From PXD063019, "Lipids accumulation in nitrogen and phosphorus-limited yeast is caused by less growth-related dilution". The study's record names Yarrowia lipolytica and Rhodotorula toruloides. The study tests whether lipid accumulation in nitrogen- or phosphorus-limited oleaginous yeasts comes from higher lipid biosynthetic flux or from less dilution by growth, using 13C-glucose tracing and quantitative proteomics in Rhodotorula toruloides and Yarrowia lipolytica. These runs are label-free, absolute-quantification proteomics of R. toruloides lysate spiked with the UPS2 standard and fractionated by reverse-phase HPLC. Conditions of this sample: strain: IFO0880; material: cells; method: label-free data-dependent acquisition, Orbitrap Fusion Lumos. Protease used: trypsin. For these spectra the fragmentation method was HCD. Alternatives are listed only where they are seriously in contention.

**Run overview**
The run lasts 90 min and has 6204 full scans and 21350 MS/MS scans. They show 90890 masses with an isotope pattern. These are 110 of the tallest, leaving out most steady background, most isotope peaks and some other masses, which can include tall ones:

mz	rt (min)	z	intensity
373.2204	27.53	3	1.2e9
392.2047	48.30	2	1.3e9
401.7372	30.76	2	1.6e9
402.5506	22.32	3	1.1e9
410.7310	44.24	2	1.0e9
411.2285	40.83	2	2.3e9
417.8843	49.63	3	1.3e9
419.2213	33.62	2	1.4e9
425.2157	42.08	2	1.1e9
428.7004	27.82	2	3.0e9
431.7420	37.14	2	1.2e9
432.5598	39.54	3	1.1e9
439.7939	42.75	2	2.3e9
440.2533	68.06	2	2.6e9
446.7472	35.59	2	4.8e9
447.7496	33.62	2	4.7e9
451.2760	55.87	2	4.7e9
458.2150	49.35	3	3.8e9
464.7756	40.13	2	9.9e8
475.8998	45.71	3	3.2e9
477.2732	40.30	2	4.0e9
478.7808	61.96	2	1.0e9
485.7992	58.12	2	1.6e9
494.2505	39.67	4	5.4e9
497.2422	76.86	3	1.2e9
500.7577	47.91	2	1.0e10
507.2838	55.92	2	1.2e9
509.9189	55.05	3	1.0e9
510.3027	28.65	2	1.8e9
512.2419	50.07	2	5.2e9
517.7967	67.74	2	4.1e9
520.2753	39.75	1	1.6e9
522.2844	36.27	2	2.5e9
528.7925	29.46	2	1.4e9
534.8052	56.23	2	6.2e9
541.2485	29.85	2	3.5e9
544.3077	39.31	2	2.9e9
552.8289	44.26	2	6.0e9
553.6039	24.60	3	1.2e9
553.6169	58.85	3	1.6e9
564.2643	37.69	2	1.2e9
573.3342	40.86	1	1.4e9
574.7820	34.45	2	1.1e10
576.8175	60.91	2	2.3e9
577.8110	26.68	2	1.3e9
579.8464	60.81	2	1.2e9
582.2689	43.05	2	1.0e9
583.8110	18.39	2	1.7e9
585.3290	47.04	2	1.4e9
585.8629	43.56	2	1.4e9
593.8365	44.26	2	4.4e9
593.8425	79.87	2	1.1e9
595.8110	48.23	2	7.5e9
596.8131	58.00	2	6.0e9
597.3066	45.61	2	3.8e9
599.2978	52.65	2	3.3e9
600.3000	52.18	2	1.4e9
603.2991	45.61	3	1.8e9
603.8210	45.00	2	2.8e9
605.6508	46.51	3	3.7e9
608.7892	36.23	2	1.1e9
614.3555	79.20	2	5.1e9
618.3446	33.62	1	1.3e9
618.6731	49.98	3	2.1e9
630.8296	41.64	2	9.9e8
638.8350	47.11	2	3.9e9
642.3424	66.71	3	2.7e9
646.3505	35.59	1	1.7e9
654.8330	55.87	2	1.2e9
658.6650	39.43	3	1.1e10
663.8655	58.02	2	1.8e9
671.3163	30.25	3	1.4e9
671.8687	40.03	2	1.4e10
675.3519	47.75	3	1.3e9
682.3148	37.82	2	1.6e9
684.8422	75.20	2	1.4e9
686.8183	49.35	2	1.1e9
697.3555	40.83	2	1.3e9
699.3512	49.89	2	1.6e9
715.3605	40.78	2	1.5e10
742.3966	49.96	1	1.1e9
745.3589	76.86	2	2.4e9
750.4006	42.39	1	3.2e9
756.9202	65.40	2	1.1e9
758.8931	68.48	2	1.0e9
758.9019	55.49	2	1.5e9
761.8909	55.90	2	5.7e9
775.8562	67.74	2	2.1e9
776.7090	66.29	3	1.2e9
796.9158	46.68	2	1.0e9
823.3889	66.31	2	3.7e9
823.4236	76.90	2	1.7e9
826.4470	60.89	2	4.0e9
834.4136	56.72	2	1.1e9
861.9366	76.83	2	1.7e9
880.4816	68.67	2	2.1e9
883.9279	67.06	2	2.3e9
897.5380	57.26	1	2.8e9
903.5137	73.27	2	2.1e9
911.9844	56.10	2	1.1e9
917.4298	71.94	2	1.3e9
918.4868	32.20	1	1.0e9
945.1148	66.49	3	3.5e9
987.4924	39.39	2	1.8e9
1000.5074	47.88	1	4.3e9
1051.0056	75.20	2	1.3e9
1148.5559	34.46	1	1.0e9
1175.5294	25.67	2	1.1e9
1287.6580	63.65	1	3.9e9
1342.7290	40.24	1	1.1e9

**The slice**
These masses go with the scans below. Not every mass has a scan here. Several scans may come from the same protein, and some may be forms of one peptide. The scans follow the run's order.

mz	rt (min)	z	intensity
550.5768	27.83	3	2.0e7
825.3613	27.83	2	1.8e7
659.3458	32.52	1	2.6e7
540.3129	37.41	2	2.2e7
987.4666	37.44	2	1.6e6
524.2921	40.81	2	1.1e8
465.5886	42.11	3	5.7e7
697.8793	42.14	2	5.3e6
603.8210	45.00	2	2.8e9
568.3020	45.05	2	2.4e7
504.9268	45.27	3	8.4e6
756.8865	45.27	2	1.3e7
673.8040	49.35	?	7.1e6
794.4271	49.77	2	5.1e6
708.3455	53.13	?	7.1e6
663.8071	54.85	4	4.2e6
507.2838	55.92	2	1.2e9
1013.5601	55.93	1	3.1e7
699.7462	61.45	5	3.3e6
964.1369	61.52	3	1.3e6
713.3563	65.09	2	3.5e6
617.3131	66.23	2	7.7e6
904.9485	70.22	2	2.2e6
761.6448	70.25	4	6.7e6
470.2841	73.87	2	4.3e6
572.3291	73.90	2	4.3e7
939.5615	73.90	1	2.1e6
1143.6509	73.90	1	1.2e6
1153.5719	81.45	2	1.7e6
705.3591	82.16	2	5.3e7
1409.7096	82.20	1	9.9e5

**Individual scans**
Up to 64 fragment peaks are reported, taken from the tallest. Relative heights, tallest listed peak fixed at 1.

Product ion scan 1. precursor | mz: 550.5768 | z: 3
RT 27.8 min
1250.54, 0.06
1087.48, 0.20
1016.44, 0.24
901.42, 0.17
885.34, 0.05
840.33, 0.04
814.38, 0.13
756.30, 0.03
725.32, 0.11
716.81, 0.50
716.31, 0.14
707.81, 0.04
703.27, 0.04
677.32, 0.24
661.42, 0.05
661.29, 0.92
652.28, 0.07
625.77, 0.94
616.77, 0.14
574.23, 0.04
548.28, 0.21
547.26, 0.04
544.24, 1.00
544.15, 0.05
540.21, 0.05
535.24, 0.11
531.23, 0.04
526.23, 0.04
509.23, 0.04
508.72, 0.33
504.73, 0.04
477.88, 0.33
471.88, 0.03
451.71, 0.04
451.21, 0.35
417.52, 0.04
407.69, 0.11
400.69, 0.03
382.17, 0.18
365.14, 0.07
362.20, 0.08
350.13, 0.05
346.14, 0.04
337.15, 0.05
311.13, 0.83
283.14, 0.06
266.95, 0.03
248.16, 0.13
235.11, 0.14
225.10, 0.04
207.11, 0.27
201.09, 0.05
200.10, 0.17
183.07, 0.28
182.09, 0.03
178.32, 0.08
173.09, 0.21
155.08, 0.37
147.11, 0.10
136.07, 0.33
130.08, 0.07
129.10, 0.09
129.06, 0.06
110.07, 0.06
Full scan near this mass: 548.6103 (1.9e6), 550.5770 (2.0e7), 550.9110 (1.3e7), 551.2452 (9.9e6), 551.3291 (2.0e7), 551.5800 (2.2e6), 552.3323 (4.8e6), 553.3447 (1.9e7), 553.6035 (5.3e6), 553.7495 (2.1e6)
Leading candidate: EAQAYADSHEWNTK
Reliability: 99%
Protein: Adenosine kinase (FGENESH: predicted gene_1.17, A0A0K3CAI2)
Explained peaks: 544.24 -> y9²⁺, 625.77 -> y10²⁺, 661.29 -> y11²⁺, 311.13 -> b3-H2O, 716.81 -> y12-NH3²⁺, 451.21 -> y7²⁺, 508.72 -> y8²⁺, 136.07 -> Imm-Y, 183.07 -> b2-H2O, 207.11 -> internal-AY-CO, 677.32 -> y5, 1016.44 -> y8, 173.09 -> a2, 548.28 -> y4, 1087.48 -> y9, 382.17 -> b4-H2O, 901.42 -> y7, 200.10 -> internal-AQ, 716.31 -> y12-H2O²⁺, 616.77 -> y10-H2O²⁺, 235.11 -> internal-AY, 814.38 -> y6, 248.16 -> y2, 725.32 -> y12²⁺, 535.24 -> y9-H2O²⁺, 407.69 -> y6²⁺, 147.11 -> y1, 129.10 -> y1-H2O, 362.20 -> y3, 130.08 -> y1-NH3, 652.28 -> y11-H2O²⁺, 1250.54 -> y10, 110.07 -> Imm-H, 201.09 -> b2, 350.13 -> internal-YAD, 225.10 -> internal-SH

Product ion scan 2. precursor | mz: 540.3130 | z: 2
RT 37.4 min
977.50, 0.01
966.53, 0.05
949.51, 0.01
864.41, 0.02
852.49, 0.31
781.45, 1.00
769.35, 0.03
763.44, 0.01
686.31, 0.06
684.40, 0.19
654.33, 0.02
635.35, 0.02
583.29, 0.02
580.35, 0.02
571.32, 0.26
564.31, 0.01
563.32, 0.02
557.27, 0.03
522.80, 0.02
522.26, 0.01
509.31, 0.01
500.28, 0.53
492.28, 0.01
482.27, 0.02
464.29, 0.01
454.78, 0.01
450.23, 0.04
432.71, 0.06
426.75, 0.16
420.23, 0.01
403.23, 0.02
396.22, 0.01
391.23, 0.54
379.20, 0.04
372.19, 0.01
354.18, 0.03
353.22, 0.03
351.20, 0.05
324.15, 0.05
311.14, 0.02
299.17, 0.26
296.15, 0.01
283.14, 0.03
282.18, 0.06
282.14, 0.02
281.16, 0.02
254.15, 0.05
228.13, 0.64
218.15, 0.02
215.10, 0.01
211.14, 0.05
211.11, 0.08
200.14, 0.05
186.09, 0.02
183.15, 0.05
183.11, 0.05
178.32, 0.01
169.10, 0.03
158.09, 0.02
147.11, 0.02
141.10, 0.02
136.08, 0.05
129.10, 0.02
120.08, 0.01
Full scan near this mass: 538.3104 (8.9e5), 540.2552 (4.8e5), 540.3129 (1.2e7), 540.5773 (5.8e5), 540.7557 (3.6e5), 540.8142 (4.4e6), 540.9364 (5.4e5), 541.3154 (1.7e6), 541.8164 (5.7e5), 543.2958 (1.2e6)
Leading candidate: LNAPLAPGQAK
Reliability: 99%
Protein: Mitochondrial carrier domain-containing protein (AAT19DRAFT_8889, A0A2T0AIH6)
Explained peaks: 781.45 -> y8, 228.13 -> b2, 391.23 -> y8²⁺, 500.28 -> y5, 852.49 -> y9, 299.17 -> b3, 571.32 -> y6, 684.40 -> y7, 426.75 -> y9²⁺, 211.11 -> b2-NH3, 282.18 -> internal-APL, 966.53 -> y10, 200.14 -> a2, 211.14 -> internal-PL, 183.15 -> internal-PL-CO, 379.20 -> b4-NH3, 169.10 -> internal-AP, 283.14 -> internal-NAP, 353.22 -> internal-APLA, 354.18 -> internal-APGQ, 580.35 -> b6, 141.10 -> internal-AP-CO, 158.09 -> internal-NA-CO, 186.09 -> internal-NA, 218.15 -> y2, 147.11 -> y1, 282.14 -> b3-NH3, 563.32 -> b6-NH3, 281.16 -> b3-H2O, 129.10 -> y1-H2O, 403.23 -> y4, 509.31 -> b5, 564.31 -> internal-PLAPGQ, 396.22 -> b4, 492.28 -> b5-NH3, 949.51 -> y10-NH3

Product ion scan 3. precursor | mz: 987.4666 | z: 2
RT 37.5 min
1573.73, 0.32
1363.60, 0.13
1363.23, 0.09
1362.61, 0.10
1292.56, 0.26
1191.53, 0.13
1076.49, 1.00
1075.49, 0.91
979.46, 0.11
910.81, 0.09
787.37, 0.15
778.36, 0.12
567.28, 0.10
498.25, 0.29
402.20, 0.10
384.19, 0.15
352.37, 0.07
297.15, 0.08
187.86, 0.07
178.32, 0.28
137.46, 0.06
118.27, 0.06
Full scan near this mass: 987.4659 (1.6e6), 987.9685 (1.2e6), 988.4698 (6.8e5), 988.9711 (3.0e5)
Leading candidate: no peptide assigned

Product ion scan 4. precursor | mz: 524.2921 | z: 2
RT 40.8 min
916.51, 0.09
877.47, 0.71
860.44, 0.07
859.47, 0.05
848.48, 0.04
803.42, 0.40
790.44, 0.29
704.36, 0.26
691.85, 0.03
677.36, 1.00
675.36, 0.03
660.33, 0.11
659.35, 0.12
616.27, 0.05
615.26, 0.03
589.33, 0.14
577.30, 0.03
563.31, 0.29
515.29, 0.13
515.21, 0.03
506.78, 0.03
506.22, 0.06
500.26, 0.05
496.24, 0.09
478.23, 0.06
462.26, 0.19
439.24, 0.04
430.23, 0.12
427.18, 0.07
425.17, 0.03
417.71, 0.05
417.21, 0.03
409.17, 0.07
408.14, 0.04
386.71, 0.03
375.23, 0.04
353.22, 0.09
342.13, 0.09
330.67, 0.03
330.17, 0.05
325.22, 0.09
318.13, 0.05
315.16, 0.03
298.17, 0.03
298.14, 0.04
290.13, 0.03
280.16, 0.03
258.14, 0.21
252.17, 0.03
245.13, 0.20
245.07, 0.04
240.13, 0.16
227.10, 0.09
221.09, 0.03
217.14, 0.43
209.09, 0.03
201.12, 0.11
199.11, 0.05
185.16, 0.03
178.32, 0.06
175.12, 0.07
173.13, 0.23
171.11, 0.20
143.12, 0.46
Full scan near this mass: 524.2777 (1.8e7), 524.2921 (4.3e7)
Leading candidate: GLSLNTSTVR
Reliability: 99%
Protein: Activatorof Hsp90 ATPase, N-terminal domain containing protein (Rt10032_c16g5653, A0A511KP51)
Explained peaks: 677.36 -> y6, 877.47 -> y8, 143.12 -> a2, 563.31 -> y5, 790.44 -> y7, 173.13 -> internal-LS-CO, 258.14 -> b3, 171.11 -> b2, 462.26 -> y4, 240.13 -> b3-H2O, 515.29 -> precursor-H2O²⁺, 430.23 -> y8-H2O²⁺, 659.35 -> y6-H2O, 201.12 -> internal-LS, 660.33 -> y6-NH3, 353.22 -> b4-H2O, 860.44 -> y8-NH3, 175.12 -> y1, 330.17 -> y6-H2O²⁺, 859.47 -> y8-H2O, 439.24 -> y8²⁺, 375.23 -> y3, 315.16 -> internal-SLN, 290.13 -> internal-TST, 330.67 -> y6-NH3²⁺, 386.71 -> y7-H2O²⁺

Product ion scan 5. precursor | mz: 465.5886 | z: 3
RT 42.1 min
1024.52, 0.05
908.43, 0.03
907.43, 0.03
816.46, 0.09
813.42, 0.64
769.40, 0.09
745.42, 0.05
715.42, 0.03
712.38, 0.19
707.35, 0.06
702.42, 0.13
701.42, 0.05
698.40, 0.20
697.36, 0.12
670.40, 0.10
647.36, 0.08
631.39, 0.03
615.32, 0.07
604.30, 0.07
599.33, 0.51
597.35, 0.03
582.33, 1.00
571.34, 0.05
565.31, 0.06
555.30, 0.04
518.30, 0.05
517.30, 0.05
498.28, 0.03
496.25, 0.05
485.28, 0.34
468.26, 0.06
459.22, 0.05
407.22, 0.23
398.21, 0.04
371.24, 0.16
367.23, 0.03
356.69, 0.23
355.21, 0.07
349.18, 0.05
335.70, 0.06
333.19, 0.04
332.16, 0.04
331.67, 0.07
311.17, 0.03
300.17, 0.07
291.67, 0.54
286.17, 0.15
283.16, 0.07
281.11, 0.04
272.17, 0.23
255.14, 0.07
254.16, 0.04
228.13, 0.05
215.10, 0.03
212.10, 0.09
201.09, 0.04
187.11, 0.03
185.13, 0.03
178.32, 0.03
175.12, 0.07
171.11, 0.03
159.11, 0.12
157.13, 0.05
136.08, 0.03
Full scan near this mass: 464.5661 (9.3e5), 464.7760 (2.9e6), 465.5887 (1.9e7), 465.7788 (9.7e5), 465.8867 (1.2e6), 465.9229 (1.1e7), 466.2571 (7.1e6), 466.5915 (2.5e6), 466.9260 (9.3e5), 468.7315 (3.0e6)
Leading candidate: TPRPFVDPNVPR
Reliability: 99%
Protein: Glutamate--cysteine ligase (FGENESH: predicted gene_2.91, A0A0K3CD10)
Explained peaks: 582.33 -> y5, 813.42 -> b7, 291.67 -> y5²⁺, 599.33 -> b5, 485.28 -> y4, 407.22 -> b7²⁺, 272.17 -> y2, 698.40 -> b6, 712.38 -> internal-PRPFVD, 371.24 -> y3, 697.36 -> y6, 670.40 -> a6, 212.10 -> internal-PN, 647.36 -> y11²⁺, 300.17 -> b5²⁺, 175.12 -> y1, 283.16 -> y5-NH3²⁺, 355.21 -> b3, 255.14 -> y2-NH3, 565.31 -> y5-NH3, 468.26 -> y4-NH3, 571.34 -> a5, 1024.52 -> b9, 459.22 -> internal-PFVD, 349.18 -> y6²⁺, 398.21 -> b7-H2O²⁺, 254.16 -> y2-H2O, 498.28 -> internal-PRPF, 311.17 -> internal-PNV, 187.11 -> internal-VD-CO, 171.11 -> a2, 215.10 -> internal-VD, 597.35 -> internal-PRPFV

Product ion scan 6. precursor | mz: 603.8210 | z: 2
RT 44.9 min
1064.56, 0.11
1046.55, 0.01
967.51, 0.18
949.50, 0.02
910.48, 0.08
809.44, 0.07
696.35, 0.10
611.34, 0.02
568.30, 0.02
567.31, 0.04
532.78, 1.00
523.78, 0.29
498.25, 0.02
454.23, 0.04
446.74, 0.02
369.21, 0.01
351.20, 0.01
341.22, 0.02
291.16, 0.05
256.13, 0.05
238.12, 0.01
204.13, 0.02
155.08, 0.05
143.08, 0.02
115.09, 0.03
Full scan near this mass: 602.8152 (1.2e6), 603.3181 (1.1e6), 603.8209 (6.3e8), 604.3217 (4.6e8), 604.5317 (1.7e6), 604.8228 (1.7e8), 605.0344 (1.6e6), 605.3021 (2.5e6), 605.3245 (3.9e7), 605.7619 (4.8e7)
Leading candidate: AAPGTIELYSGK
Reliability: 99%
Protein: Mitochondrial carrier domain-containing protein (AAT19DRAFT_8889, A0A2T0AIH6)
Explained peaks: 532.78 -> y10²⁺, 523.78 -> y10-H2O²⁺, 967.51 -> y9, 1064.56 -> y10, 696.35 -> y6, 910.48 -> y8, 809.44 -> y7, 256.13 -> internal-PGT, 291.16 -> y3, 155.08 -> internal-PG, 567.31 -> y5, 454.23 -> y4, 115.09 -> a2, 143.08 -> b2, 568.30 -> y11²⁺, 204.13 -> y2, 949.50 -> y9-H2O, 446.74 -> y8-H2O²⁺, 498.25 -> internal-PGTIE, 611.34 -> internal-PGTIEL, 238.12 -> internal-PGT-H2O, 369.21 -> internal-PGTI, 1046.55 -> y10-H2O

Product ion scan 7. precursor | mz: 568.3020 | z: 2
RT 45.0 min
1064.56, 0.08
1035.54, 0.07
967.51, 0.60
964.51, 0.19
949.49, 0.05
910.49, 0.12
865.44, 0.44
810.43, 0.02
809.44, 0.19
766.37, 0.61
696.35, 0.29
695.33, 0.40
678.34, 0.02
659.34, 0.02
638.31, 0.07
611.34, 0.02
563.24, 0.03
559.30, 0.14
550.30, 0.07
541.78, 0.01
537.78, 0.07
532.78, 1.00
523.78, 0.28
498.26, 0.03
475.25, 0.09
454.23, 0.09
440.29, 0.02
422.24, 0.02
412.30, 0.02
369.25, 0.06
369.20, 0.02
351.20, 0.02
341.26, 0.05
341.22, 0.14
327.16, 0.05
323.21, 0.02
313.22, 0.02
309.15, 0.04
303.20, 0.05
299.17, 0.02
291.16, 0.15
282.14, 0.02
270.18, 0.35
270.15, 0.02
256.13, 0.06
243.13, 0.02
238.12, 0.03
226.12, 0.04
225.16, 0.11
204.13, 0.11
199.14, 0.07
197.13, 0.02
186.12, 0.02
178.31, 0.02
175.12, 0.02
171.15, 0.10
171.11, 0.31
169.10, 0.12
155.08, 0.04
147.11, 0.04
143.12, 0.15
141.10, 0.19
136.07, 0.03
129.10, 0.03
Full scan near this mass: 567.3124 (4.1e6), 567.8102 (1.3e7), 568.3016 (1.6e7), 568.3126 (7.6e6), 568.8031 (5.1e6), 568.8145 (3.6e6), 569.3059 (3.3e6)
Against scan 6, the neutral mass is about 71.04 Da lighter. Shared peaks include scan 6's y3, y4, y6, y7, y8, y9, y10 and y10²⁺.
Leading candidate: APGTIELYSGK
Reliability: 99%
Protein: Mitochondrial carrier domain-containing protein (AAT19DRAFT_8889, A0A2T0AIH6)
Explained peaks: 532.78 -> y10²⁺, 967.51 -> y9, 696.35 -> y6, 523.78 -> y10-H2O²⁺, 141.10 -> a2, 809.44 -> y7, 291.16 -> y3, 559.30 -> precursor-H2O²⁺, 910.49 -> y8, 169.10 -> b2, 204.13 -> y2, 454.23 -> y4, 475.25 -> y9-H2O²⁺, 1064.56 -> y10, 256.13 -> internal-PGT, 949.49 -> y9-H2O, 327.16 -> b4, 147.11 -> y1, 155.08 -> internal-PG, 226.12 -> b3, 309.15 -> b4-H2O, 129.10 -> y1-H2O, 136.07 -> Imm-Y, 238.12 -> internal-PGT-H2O, 498.26 -> internal-PGTIE, 299.17 -> a4, 186.12 -> y2-H2O, 678.34 -> y6-H2O, 243.13 -> internal-IE, 611.34 -> internal-PGTIEL, 422.24 -> b5-H2O

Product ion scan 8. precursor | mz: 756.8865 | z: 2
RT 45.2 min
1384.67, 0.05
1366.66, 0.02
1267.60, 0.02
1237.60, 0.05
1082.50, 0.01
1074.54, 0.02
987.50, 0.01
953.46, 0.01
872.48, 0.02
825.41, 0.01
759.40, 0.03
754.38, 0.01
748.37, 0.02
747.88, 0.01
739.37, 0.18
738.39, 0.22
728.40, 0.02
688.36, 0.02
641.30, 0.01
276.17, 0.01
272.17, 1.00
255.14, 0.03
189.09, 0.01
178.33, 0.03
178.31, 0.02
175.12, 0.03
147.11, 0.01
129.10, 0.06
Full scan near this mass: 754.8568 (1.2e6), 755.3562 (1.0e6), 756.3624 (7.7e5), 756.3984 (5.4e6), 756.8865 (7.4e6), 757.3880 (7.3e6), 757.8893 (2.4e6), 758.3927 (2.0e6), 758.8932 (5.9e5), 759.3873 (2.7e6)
Leading candidate: KFYSDLAGAENAVK
Reliability: 99%
Protein: Mitochondrial carrier domain-containing protein (AAT19DRAFT_8889, A0A2T0AIH6)
Explained peaks: 129.10 -> y1-H2O, 1237.60 -> y12, 1384.67 -> y13, 759.40 -> y8, 1074.54 -> y11, 872.48 -> y9, 688.36 -> y7, 1267.60 -> b12, 748.37 -> precursor-NH3²⁺, 1366.66 -> b13, 825.41 -> b7, 987.50 -> y10, 641.30 -> b5, 747.88 -> precursor-H2O²⁺, 147.11 -> y1, 754.38 -> b6, 276.17 -> b2, 1082.50 -> b10, 953.46 -> b9

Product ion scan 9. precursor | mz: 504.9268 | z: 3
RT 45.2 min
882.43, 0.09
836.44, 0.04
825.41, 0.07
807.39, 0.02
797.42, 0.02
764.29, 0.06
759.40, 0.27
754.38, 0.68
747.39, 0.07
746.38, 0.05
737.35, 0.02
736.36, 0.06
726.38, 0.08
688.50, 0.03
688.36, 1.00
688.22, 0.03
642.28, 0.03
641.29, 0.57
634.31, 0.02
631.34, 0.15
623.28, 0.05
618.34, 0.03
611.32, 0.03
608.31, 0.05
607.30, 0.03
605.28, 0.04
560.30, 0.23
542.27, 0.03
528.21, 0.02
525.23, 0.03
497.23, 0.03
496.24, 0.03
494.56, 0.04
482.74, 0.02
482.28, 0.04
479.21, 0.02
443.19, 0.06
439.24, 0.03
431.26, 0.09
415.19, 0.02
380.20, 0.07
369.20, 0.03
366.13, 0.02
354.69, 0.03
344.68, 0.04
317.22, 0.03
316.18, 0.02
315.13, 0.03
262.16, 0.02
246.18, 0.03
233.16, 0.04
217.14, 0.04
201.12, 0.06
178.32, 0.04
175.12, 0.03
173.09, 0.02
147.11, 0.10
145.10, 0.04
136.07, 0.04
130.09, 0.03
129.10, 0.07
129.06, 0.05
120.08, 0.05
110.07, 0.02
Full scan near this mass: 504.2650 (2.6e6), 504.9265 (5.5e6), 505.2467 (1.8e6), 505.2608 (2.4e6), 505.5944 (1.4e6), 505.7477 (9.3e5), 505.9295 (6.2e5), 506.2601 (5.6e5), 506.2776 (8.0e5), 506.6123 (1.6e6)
Same neutral mass as scan 8, at another charge and at about the same time. The peaks in common include that scan's b5, b6, b7, y1, y7 and y8.
Leading candidate: KFYSDLAGAENAVK
Reliability: 99%
Protein: Mitochondrial carrier domain-containing protein (AAT19DRAFT_8889, A0A2T0AIH6)
Explained peaks: 688.36 -> y7, 754.38 -> b6, 641.29 -> b5, 759.40 -> y8, 560.30 -> y5, 631.34 -> y6, 147.11 -> y1, 431.26 -> y4, 882.43 -> b8, 726.38 -> a6, 825.41 -> b7, 380.20 -> y8²⁺, 129.10 -> y1-H2O, 736.36 -> b6-H2O, 623.28 -> b5-H2O, 120.08 -> Imm-F, 129.06 -> internal-AG, 136.07 -> Imm-Y, 344.68 -> y7²⁺, 246.18 -> y2, 317.22 -> y3, 315.13 -> internal-AEN, 130.09 -> y1-NH3, 439.24 -> b3, 737.35 -> b6-NH3, 479.21 -> internal-YSDL, 797.42 -> a7, 366.13 -> internal-YSD, 316.18 -> y6²⁺, 634.31 -> b12²⁺

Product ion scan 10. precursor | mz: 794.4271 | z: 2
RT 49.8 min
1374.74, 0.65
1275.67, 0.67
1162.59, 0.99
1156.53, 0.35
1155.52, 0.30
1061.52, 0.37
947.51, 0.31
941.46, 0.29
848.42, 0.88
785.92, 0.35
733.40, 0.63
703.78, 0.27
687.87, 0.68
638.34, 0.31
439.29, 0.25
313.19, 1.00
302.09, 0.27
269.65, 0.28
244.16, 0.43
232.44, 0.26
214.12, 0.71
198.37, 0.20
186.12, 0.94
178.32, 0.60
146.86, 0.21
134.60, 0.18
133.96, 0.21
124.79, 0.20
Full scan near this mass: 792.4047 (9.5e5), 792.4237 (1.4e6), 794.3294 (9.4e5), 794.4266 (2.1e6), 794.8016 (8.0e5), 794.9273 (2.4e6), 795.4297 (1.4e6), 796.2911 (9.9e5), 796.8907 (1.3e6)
Leading candidate: NVVITNVDGREFPK
Reliability: 99%
Protein: Nucleolar protein 2 (FGENESH: predicted gene_17.93, A0A0K3CP38)
Explained peaks: 313.19 -> b3, 1162.59 -> y10, 186.12 -> a2, 848.42 -> y7, 214.12 -> b2, 687.87 -> y12²⁺, 1275.67 -> y11, 1374.74 -> y12, 733.40 -> y6, 244.16 -> y2, 1061.52 -> y9, 785.92 -> precursor-NH3²⁺, 638.34 -> y11²⁺

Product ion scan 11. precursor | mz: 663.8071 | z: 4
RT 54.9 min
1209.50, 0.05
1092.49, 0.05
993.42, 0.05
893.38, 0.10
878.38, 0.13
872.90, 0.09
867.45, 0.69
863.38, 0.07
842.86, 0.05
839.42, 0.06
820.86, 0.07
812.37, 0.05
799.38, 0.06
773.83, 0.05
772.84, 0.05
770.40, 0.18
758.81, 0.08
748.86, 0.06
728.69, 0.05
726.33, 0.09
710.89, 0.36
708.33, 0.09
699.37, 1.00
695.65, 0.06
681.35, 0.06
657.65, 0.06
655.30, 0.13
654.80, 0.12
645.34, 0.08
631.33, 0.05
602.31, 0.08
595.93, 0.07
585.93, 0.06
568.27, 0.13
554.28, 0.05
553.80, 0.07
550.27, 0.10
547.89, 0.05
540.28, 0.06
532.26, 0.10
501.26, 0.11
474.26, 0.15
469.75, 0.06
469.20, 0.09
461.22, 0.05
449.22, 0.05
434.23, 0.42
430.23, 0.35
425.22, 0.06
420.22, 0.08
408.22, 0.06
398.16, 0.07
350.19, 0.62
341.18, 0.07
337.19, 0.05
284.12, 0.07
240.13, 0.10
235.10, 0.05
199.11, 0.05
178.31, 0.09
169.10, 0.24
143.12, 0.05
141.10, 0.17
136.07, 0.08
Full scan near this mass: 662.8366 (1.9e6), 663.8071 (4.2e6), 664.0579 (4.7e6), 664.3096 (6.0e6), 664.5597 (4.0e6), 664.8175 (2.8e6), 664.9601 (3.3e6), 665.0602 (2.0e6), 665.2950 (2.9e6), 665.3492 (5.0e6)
Leading candidate: unassigned

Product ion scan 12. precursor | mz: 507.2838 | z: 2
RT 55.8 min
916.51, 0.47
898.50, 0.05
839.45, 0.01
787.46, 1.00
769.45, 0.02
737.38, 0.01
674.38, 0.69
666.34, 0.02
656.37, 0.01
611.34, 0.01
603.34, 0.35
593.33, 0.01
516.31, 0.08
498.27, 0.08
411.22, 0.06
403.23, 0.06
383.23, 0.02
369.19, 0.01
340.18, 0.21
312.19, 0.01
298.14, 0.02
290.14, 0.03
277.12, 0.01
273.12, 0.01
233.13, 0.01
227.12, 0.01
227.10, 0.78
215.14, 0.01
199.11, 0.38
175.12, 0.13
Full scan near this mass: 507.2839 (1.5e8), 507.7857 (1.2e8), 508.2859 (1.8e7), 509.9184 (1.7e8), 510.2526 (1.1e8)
Leading candidate: PEIASLIDR
Reliability: 99%
Protein: Adenosine kinase (FGENESH: predicted gene_1.17, A0A0K3CAI2)
Explained peaks: 787.46 -> y7, 227.10 -> b2, 674.38 -> y6, 916.51 -> y8, 199.11 -> a2, 603.34 -> y5, 340.18 -> b3, 175.12 -> y1, 498.27 -> precursor-H2O²⁺, 516.31 -> y4, 411.22 -> b4, 403.23 -> y3, 898.50 -> y8-H2O, 290.14 -> y2, 383.23 -> a4, 769.45 -> y7-H2O, 593.33 -> b6-H2O, 273.12 -> y2-NH3, 656.37 -> y6-H2O, 839.45 -> b8, 611.34 -> b6, 312.19 -> a3

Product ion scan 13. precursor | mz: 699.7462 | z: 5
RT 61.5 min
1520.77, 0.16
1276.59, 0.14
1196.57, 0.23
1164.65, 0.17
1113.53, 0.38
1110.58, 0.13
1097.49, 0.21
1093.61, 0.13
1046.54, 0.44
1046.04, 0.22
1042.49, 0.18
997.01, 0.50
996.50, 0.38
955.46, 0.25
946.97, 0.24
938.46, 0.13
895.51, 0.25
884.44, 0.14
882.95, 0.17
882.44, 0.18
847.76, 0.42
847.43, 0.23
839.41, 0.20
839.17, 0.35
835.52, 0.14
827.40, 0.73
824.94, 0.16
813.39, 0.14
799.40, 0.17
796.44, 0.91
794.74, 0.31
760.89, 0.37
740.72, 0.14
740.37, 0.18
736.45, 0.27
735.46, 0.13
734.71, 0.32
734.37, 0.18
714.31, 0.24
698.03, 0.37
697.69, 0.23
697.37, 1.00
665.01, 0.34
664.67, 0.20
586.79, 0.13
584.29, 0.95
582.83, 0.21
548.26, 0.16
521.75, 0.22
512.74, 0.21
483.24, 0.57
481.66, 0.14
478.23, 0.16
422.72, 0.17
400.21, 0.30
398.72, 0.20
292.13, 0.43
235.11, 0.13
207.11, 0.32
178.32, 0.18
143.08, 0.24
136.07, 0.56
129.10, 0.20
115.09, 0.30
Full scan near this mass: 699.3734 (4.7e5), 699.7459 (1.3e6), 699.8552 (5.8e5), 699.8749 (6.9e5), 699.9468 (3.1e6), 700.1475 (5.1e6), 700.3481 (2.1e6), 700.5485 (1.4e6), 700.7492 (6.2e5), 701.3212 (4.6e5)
Leading candidate: AANDREGLQSAYQVVEDKPTGAC(+125.05)AVVITGHNR
Reliability: 99%
Protein: Adenosine kinase (FGENESH: predicted gene_1.17, A0A0K3CAI2)
Explained peaks: 697.37 -> y6, 584.29 -> y5, 796.44 -> y7, 827.40 -> b8, 483.24 -> y4, 136.07 -> Imm-Y, 997.01 -> y18²⁺ M+1, 1046.54 -> y19²⁺ M+1, 292.13 -> internal-YQ, 847.76 -> y23³⁺ M+1, 1113.53 -> b11, 996.50 -> y18²⁺, 760.89 -> y14²⁺, 698.03 -> y19³⁺ M+1, 665.01 -> y18³⁺ M+1, 207.11 -> internal-AY-CO, 794.74 -> y21³⁺, 115.09 -> a2, 955.46 -> b9, 895.51 -> y8, 143.08 -> b2, 946.97 -> y17²⁺, 714.31 -> b7, 847.43 -> y23³⁺, 697.69 -> y19³⁺, 521.75 -> b10²⁺, 1046.04 -> y19²⁺, 512.74 -> b10-H2O²⁺, 398.72 -> y7²⁺, 664.67 -> y18³⁺, 740.37 -> y20³⁺, 1042.49 -> b10, 799.40 -> a8, 548.26 -> b11-H2O²⁺, 1520.77 -> y14, 478.23 -> b9²⁺, 824.94 -> y15²⁺, 1276.59 -> b12, 938.46 -> y17-NH3²⁺, 235.11 -> internal-AY

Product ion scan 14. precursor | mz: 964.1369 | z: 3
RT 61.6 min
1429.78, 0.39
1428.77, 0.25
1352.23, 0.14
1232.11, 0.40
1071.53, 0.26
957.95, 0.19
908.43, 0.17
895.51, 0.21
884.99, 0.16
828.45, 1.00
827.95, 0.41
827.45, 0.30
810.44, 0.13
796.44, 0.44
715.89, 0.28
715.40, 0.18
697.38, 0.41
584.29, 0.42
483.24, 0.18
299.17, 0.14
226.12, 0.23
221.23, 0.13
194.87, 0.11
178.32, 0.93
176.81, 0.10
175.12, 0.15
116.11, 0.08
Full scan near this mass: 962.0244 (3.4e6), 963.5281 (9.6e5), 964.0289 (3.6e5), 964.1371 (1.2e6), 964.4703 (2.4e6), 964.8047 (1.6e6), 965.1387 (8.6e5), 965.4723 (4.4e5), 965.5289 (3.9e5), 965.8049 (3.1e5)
Leading candidate: EGLQSAYQVVEDKPTGAC(+47.98)AVVITGHNR
Reliability: 35%
Also possible: another sequence or form 65%
Protein: Adenosine kinase (FGENESH: predicted gene_1.17, A0A0K3CAI2), if the peptide is right
Explained peaks: 796.44 -> y7, 584.29 -> y5, 697.38 -> y6, 1232.11 -> y23²⁺, 1071.53 -> y20²⁺, 895.51 -> y8, 957.95 -> y18²⁺, 483.24 -> y4, 908.43 -> y17²⁺, 175.12 -> y1, 299.17 -> internal-GLQ

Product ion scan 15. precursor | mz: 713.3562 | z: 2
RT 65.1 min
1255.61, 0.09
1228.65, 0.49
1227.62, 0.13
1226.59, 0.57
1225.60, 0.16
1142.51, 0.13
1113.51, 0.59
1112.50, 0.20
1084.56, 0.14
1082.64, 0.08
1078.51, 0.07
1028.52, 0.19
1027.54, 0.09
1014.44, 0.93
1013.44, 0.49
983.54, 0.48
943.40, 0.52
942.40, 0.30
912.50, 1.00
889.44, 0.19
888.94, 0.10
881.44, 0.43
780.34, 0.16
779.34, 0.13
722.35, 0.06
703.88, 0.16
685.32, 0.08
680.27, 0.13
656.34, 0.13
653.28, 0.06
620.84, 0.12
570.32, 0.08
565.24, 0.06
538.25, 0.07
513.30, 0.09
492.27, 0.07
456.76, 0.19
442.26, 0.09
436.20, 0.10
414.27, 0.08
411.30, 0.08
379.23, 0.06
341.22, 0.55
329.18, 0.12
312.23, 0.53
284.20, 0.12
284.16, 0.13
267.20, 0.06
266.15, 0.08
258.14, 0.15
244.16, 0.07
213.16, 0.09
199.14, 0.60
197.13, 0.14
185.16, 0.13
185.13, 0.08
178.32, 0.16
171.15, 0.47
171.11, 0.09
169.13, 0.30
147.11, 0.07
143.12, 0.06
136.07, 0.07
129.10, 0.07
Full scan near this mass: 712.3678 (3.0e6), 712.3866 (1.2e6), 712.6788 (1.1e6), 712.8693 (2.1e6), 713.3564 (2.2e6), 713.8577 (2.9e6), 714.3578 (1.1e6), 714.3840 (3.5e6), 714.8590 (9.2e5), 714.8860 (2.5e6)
Leading candidate: VAINM(+15.99)PVFFDEK
Reliability: 90%
Protein: Glutamate--cysteine ligase (FGENESH: predicted gene_2.91, A0A0K3CD10)
Explained peaks: 881.44 -> y7, 258.14 -> y2-H2O, 1142.51 -> y9, 284.20 -> b3, 171.11 -> b2, 685.32 -> y5, 147.11 -> y1, 129.10 -> y1-H2O, 538.25 -> y4, 143.12 -> a2
Probable second peptide in the scan: VVLVAYVDESDSK [z=2] - 199.14 -> b2, 312.23 -> b3, 411.30 -> b4, 436.20 -> y4, 680.27 -> y6, 779.34 -> y7, 942.40 -> y8, 1013.44 -> y9, 1225.60 -> y11

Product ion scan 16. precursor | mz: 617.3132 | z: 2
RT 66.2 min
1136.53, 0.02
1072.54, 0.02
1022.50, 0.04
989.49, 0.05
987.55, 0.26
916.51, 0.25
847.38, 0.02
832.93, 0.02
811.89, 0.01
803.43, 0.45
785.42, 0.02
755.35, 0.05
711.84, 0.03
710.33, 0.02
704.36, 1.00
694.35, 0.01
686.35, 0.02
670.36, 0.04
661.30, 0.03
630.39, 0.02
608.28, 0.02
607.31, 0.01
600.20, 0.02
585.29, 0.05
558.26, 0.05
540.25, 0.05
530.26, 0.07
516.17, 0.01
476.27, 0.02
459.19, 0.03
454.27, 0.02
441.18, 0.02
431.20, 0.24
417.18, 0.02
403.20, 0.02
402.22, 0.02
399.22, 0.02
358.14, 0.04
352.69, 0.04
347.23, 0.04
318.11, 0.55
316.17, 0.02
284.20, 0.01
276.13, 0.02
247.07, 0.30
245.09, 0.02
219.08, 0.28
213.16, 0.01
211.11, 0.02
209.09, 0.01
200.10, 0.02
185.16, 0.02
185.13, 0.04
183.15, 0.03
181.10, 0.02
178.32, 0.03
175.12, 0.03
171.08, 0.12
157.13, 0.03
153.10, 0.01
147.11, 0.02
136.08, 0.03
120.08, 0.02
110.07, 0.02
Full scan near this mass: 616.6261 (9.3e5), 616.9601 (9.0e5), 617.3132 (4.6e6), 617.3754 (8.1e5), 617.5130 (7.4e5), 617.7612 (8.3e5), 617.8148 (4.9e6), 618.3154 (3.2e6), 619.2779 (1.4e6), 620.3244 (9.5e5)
Leading candidate: DMALVPMETVK
Reliability: 99%
Protein: Mitochondrial carrier domain-containing protein (AAT19DRAFT_8889, A0A2T0AIH6)
Explained peaks: 704.36 -> y6, 318.11 -> b3, 803.43 -> y7, 247.07 -> b2, 219.08 -> a2, 987.55 -> y9, 916.51 -> y8, 431.20 -> b4, 530.26 -> b5, 558.26 -> internal-PMETV, 185.13 -> internal-AL, 358.14 -> internal-PME, 347.23 -> y3, 352.69 -> y6²⁺, 157.13 -> internal-AL-CO, 459.19 -> internal-PMET, 185.16 -> internal-LV-CO, 476.27 -> y4, 403.20 -> a4, 686.35 -> y6-H2O, 147.11 -> y1, 402.22 -> y7²⁺, 316.17 -> internal-MAL, 785.42 -> y7-H2O, 607.31 -> y5, 213.16 -> internal-LV, 284.20 -> internal-ALV

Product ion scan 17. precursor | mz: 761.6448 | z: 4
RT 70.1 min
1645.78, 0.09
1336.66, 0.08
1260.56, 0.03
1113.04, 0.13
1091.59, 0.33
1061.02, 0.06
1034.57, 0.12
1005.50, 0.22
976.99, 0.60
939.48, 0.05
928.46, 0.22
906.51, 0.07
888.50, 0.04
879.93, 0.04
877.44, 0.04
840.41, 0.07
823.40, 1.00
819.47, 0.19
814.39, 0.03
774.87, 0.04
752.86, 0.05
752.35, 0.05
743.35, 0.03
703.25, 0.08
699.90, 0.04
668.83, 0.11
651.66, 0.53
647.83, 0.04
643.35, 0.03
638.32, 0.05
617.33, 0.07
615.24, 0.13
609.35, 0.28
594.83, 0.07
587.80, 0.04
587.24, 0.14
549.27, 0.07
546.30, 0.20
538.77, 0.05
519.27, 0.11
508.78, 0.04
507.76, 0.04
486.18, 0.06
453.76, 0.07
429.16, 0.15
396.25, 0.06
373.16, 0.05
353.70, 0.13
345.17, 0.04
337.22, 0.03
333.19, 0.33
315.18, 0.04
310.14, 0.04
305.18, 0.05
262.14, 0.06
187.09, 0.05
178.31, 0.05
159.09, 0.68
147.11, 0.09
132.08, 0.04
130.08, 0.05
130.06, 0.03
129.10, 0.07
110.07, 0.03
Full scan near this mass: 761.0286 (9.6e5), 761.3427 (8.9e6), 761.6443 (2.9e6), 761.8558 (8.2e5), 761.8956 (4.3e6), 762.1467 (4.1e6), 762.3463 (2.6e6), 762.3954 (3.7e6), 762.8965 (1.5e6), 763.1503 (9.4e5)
Leading candidate: ARPLGNPLSQGPPLPPDPYHVATFSETGK
Reliability: 99%
Protein: Glutamate-rich WD repeat-containing protein 1 (FGENESH: predicted gene_5.349, A0A0K3CDG0)
Explained peaks: 823.40 -> y15²⁺, 976.99 -> y18²⁺, 651.66 -> y18³⁺, 1091.59 -> b11, 609.35 -> b6, 928.46 -> y17²⁺, 1005.50 -> y19²⁺, 546.30 -> b11²⁺, 819.47 -> b8, 1113.04 -> y21²⁺, 353.70 -> b7²⁺, 1034.57 -> b10, 668.83 -> y12²⁺, 147.11 -> y1, 1645.78 -> y15, 1336.66 -> y12, 549.27 -> y15³⁺, 453.76 -> b9²⁺, 617.33 -> internal-PPLPPD, 840.41 -> y8, 906.51 -> b9, 594.83 -> b12²⁺, 129.10 -> y1-H2O, 1061.02 -> y20-NH3²⁺, 752.35 -> y7-NH3, 939.48 -> y9, 538.77 -> y10²⁺, 305.18 -> y3, 130.08 -> y1-NH3, 310.14 -> internal-PPD, 508.78 -> b10-H2O²⁺, 879.93 -> y16²⁺, 774.87 -> y14²⁺, 888.50 -> b9-H2O, 699.90 -> b14²⁺, 110.07 -> Imm-H, 814.39 -> y15-H2O²⁺, 643.35 -> b13²⁺

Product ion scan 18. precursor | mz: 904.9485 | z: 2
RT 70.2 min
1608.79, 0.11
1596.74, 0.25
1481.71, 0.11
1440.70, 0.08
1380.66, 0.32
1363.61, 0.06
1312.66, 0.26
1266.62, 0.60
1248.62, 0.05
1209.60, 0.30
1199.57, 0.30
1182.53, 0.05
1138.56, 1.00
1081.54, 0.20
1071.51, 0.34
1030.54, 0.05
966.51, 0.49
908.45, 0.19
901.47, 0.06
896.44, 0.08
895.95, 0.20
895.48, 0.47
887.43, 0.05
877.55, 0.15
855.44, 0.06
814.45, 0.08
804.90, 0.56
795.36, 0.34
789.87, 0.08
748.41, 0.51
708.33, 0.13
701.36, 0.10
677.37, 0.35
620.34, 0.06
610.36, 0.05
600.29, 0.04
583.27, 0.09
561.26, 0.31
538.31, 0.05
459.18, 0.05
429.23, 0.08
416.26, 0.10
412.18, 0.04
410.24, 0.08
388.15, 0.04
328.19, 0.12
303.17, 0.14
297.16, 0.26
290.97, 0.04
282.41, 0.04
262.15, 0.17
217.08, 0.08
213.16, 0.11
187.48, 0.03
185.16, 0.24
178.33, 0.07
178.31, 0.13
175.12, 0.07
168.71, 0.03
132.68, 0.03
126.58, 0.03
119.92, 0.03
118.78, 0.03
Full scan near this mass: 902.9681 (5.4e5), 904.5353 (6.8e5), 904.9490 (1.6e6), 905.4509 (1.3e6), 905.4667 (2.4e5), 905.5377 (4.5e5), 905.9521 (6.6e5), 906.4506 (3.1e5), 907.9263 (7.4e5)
Leading candidate: IVDTNGAGDAFAGGFLGAR
Reliability: 99%
Protein: Adenosine kinase (FGENESH: predicted gene_1.17, A0A0K3CAI2)
Explained peaks: 1138.56 -> y12, 1266.62 -> y14, 748.41 -> y8, 966.51 -> y10, 895.48 -> y9, 677.37 -> y7, 1380.66 -> y15, 1209.60 -> y13, 1596.74 -> y17, 185.16 -> a2, 895.95 -> precursor-H2O²⁺, 1081.54 -> y11, 303.17 -> y3, 328.19 -> b3, 213.16 -> b2, 1481.71 -> y16, 416.26 -> y4, 583.27 -> b6-NH3, 896.44 -> precursor-NH3²⁺, 789.87 -> y17-H2O²⁺, 217.08 -> internal-DT, 429.23 -> b4, 175.12 -> y1, 1248.62 -> y14-H2O, 600.29 -> b6, 388.15 -> internal-DTNG

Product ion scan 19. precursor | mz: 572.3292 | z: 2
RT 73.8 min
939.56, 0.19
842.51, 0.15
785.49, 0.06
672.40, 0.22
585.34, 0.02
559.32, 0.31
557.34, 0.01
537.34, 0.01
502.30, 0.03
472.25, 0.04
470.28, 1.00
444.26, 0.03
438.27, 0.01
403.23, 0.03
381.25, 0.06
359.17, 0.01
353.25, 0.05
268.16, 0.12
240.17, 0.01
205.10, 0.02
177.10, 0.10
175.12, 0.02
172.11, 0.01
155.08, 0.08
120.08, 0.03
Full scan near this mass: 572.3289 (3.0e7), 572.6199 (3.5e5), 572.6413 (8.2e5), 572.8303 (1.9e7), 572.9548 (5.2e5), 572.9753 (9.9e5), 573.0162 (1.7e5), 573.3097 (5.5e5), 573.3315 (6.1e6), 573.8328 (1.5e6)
Leading candidate: GFPGLIGVVER
Reliability: 99%
Protein: Glutamate--cysteine ligase (FGENESH: predicted gene_2.91, A0A0K3CD10)
Explained peaks: 470.28 -> y9²⁺, 559.32 -> y5, 672.40 -> y6, 939.56 -> y9, 842.51 -> y8, 268.16 -> internal-PGL, 177.10 -> a2, 155.08 -> internal-PG, 785.49 -> y7, 381.25 -> internal-PGLI, 472.25 -> b5, 403.23 -> y3, 502.30 -> y4, 444.26 -> a5, 120.08 -> Imm-F, 585.34 -> b6, 175.12 -> y1, 205.10 -> b2, 438.27 -> internal-PGLIG, 557.34 -> a6, 359.17 -> b4, 537.34 -> internal-PGLIGV

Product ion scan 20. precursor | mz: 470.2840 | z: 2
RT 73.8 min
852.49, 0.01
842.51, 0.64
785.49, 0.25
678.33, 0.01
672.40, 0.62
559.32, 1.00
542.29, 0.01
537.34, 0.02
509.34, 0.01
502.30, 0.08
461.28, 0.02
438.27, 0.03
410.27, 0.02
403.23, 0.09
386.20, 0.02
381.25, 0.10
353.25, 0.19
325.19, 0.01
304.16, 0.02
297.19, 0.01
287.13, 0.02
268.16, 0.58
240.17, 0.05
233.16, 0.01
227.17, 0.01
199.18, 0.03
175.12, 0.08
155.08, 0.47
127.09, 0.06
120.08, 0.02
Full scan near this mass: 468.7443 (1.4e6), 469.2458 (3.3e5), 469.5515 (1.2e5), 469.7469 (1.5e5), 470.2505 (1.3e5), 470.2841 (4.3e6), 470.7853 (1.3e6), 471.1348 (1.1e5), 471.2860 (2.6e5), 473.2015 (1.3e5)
Relative to scan 19, this peptide measures about 204.09 Da lighter. Recurring here: scan 19's y1, y3, y4, y5, y6, y7 and y8. Moved by the same mass: scan 19's b4 to 155.08 (b2 here), b5 to 268.16 (b3 here), b6 to 381.25 (b4 here).
Leading candidate: PGLIGVVER
Reliability: 99%
Protein: Glutamate--cysteine ligase (FGENESH: predicted gene_2.91, A0A0K3CD10)
Explained peaks: 559.32 -> y5, 842.51 -> y8, 672.40 -> y6, 268.16 -> b3, 155.08 -> b2, 785.49 -> y7, 353.25 -> a4, 381.25 -> b4, 403.23 -> y3, 502.30 -> y4, 175.12 -> y1, 127.09 -> a2, 240.17 -> a3, 199.18 -> internal-LI-CO, 438.27 -> b5, 304.16 -> y2, 461.28 -> precursor-H2O²⁺, 410.27 -> a5, 537.34 -> b6, 287.13 -> y2-NH3, 386.20 -> y3-NH3, 509.34 -> a6, 542.29 -> y5-NH3, 227.17 -> internal-LI

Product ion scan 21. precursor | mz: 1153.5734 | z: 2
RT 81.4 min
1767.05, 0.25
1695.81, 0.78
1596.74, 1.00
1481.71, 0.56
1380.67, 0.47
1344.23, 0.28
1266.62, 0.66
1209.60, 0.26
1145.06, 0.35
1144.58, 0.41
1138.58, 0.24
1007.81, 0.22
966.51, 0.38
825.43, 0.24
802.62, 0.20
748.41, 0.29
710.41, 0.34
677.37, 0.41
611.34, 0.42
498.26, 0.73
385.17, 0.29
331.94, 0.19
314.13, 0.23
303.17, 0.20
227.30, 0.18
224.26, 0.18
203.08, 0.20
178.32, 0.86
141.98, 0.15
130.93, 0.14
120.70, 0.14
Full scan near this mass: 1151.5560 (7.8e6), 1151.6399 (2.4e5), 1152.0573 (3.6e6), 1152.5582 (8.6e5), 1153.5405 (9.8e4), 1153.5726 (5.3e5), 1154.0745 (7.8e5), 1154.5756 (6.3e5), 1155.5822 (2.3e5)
Compared with scan 18, this peptide measures about 497.25 Da heavier. Shared peaks include that scan's y8, y10, y12, y13, y14, y15, y16 and y17. Shifted by that mass: that scan's b2 to 710.41 (b7 here), b3 to 825.43 (b8 here).
Leading candidate: LPSEAIVDTNGAGDAFAGGFLGAR
Reliability: 99%
Protein: Adenosine kinase (FGENESH: predicted gene_1.17, A0A0K3CAI2)
Explained peaks: 1596.74 -> y17, 1695.81 -> y18, 498.26 -> b5, 1266.62 -> y14, 1481.71 -> y16, 1380.67 -> y15, 611.34 -> b6, 677.37 -> y7, 1144.58 -> precursor-H2O²⁺, 966.51 -> y10, 1145.06 -> precursor-NH3²⁺, 710.41 -> b7, 385.17 -> internal-PSEA, 748.41 -> y8, 1209.60 -> y13, 1138.58 -> y12, 825.43 -> b8, 314.13 -> internal-PSE, 303.17 -> y3

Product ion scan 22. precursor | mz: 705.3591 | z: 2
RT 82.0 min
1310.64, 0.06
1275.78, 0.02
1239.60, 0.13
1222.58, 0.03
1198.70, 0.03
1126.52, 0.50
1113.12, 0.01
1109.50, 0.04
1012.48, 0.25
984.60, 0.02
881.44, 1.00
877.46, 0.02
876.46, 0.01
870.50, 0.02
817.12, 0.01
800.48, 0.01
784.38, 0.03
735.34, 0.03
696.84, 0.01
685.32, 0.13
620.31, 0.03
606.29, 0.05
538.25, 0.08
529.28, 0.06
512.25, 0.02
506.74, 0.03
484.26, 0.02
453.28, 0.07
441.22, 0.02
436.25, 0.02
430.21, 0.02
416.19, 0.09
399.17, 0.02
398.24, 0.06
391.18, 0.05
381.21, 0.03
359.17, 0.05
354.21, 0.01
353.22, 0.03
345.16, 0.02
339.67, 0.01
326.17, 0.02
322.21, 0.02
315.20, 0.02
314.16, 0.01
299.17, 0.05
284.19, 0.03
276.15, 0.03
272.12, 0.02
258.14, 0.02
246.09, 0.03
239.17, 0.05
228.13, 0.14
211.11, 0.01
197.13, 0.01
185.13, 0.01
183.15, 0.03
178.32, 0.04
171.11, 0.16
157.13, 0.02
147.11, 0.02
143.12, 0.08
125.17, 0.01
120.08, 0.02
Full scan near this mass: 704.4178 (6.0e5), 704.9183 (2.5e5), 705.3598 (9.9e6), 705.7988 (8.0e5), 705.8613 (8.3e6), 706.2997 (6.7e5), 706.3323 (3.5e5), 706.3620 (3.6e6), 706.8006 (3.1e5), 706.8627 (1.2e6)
Relative to scan 15, this peptide measures about 15.99 Da lighter. Recurring here: scan 15's b2, b3, y1, y4, y5 and y7. Moved by the same mass: that scan's y9 to 1126.52.
Leading candidate: VAINMPVFFDEK
Reliability: 99%
Protein: Glutamate--cysteine ligase (FGENESH: predicted gene_2.91, A0A0K3CD10)
Explained peaks: 881.44 -> y7, 1126.52 -> y9, 1012.48 -> y8, 171.11 -> b2, 228.13 -> internal-IN, 1239.60 -> y10, 685.32 -> y5, 538.25 -> y4, 143.12 -> a2, 398.24 -> b4, 529.28 -> b5, 1310.64 -> y11, 391.18 -> y3, 299.17 -> internal-AIN, 606.29 -> internal-PVFFD, 359.17 -> internal-INM, 1109.50 -> y9-NH3, 284.19 -> b3, 784.38 -> y6, 246.09 -> internal-NM, 276.15 -> y2, 506.74 -> y8²⁺, 381.21 -> b4-NH3, 1222.58 -> y10-NH3, 620.31 -> y10²⁺, 258.14 -> y2-H2O, 441.22 -> y7²⁺, 120.08 -> Imm-F, 147.11 -> y1, 157.13 -> internal-AI-CO, 512.25 -> b5-NH3, 696.84 -> precursor-NH3²⁺, 197.13 -> internal-PV, 185.13 -> internal-AI

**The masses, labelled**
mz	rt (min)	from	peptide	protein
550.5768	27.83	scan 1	EAQAYADSHEWNTK	Adenosine kinase (A0A0K3CAI2)
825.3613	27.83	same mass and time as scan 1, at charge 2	EAQAYADSHEWNTK	Adenosine kinase (A0A0K3CAI2)
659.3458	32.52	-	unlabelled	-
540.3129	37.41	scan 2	LNAPLAPGQAK	Mitochondrial carrier domain-containing protein (A0A2T0AIH6)
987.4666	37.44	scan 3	unlabelled	-
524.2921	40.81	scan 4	GLSLNTSTVR	Activatorof Hsp90 ATPase, N-terminal domain containing protein (A0A511KP51)
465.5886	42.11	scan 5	TPRPFVDPNVPR	Glutamate--cysteine ligase (A0A0K3CD10)
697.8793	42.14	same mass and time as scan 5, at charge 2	TPRPFVDPNVPR	Glutamate--cysteine ligase (A0A0K3CD10)
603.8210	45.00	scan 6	AAPGTIELYSGK	Mitochondrial carrier domain-containing protein (A0A2T0AIH6)
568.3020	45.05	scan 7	APGTIELYSGK	Mitochondrial carrier domain-containing protein (A0A2T0AIH6)
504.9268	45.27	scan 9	KFYSDLAGAENAVK	Mitochondrial carrier domain-containing protein (A0A2T0AIH6)
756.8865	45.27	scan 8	KFYSDLAGAENAVK	Mitochondrial carrier domain-containing protein (A0A2T0AIH6)
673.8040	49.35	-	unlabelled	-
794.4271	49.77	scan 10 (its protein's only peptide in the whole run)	NVVITNVDGREFPK	Nucleolar protein 2 (A0A0K3CP38) (rests on one peptide)
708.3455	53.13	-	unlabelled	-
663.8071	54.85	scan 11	unlabelled	-
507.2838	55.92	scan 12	PEIASLIDR	Adenosine kinase (A0A0K3CAI2)
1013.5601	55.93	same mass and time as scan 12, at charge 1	PEIASLIDR	Adenosine kinase (A0A0K3CAI2)
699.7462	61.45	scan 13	AANDREGLQSAYQVVEDKPTGAC(+125.05)AVVITGHNR	Adenosine kinase (A0A0K3CAI2)
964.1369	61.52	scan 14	EGLQSAYQVVEDKPTGAC(+47.98)AVVITGHNR (only a guess)	Adenosine kinase (A0A0K3CAI2), if the peptide is right
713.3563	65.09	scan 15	VAINM(+15.99)PVFFDEK	Glutamate--cysteine ligase (A0A0K3CD10)
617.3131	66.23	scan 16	DMALVPMETVK	Mitochondrial carrier domain-containing protein (A0A2T0AIH6)
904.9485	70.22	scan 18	IVDTNGAGDAFAGGFLGAR	Adenosine kinase (A0A0K3CAI2)
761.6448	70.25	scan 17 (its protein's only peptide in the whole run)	ARPLGNPLSQGPPLPPDPYHVATFSETGK	Glutamate-rich WD repeat-containing protein 1 (A0A0K3CDG0) (rests on one peptide)
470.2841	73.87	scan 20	PGLIGVVER	Glutamate--cysteine ligase (A0A0K3CD10)
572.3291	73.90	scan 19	GFPGLIGVVER	Glutamate--cysteine ligase (A0A0K3CD10)
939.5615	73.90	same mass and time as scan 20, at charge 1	PGLIGVVER	Glutamate--cysteine ligase (A0A0K3CD10)
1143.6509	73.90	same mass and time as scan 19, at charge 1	GFPGLIGVVER	Glutamate--cysteine ligase (A0A0K3CD10)
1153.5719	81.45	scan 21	LPSEAIVDTNGAGDAFAGGFLGAR	Adenosine kinase (A0A0K3CAI2)
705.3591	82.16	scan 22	VAINMPVFFDEK	Glutamate--cysteine ligase (A0A0K3CD10)
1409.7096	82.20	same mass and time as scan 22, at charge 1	VAINMPVFFDEK	Glutamate--cysteine ligase (A0A0K3CD10)

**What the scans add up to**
- Scans 1, 12, 13, 18 and 21: 5 peptides of Adenosine kinase (FGENESH: predicted gene_1.17, A0A0K3CAI2). These scans cover residues 98-129, 149-157, 222-235 and 291-314 of its 350 residues. Scan 14 may belong here too.
- Scans 2, 6, 7, 8, 9 and 16: 5 peptides of Mitochondrial carrier domain-containing protein (AAT19DRAFT_8889, A0A2T0AIH6). These scans cover residues 75-86, 170-183, 201-211 and 315-325 of its 384 residues.
- Scans 5, 15, 19, 20 and 22: 4 peptides of Glutamate--cysteine ligase (FGENESH: predicted gene_2.91, A0A0K3CD10). These scans cover residues 218-241 and 623-633 of its 784 residues.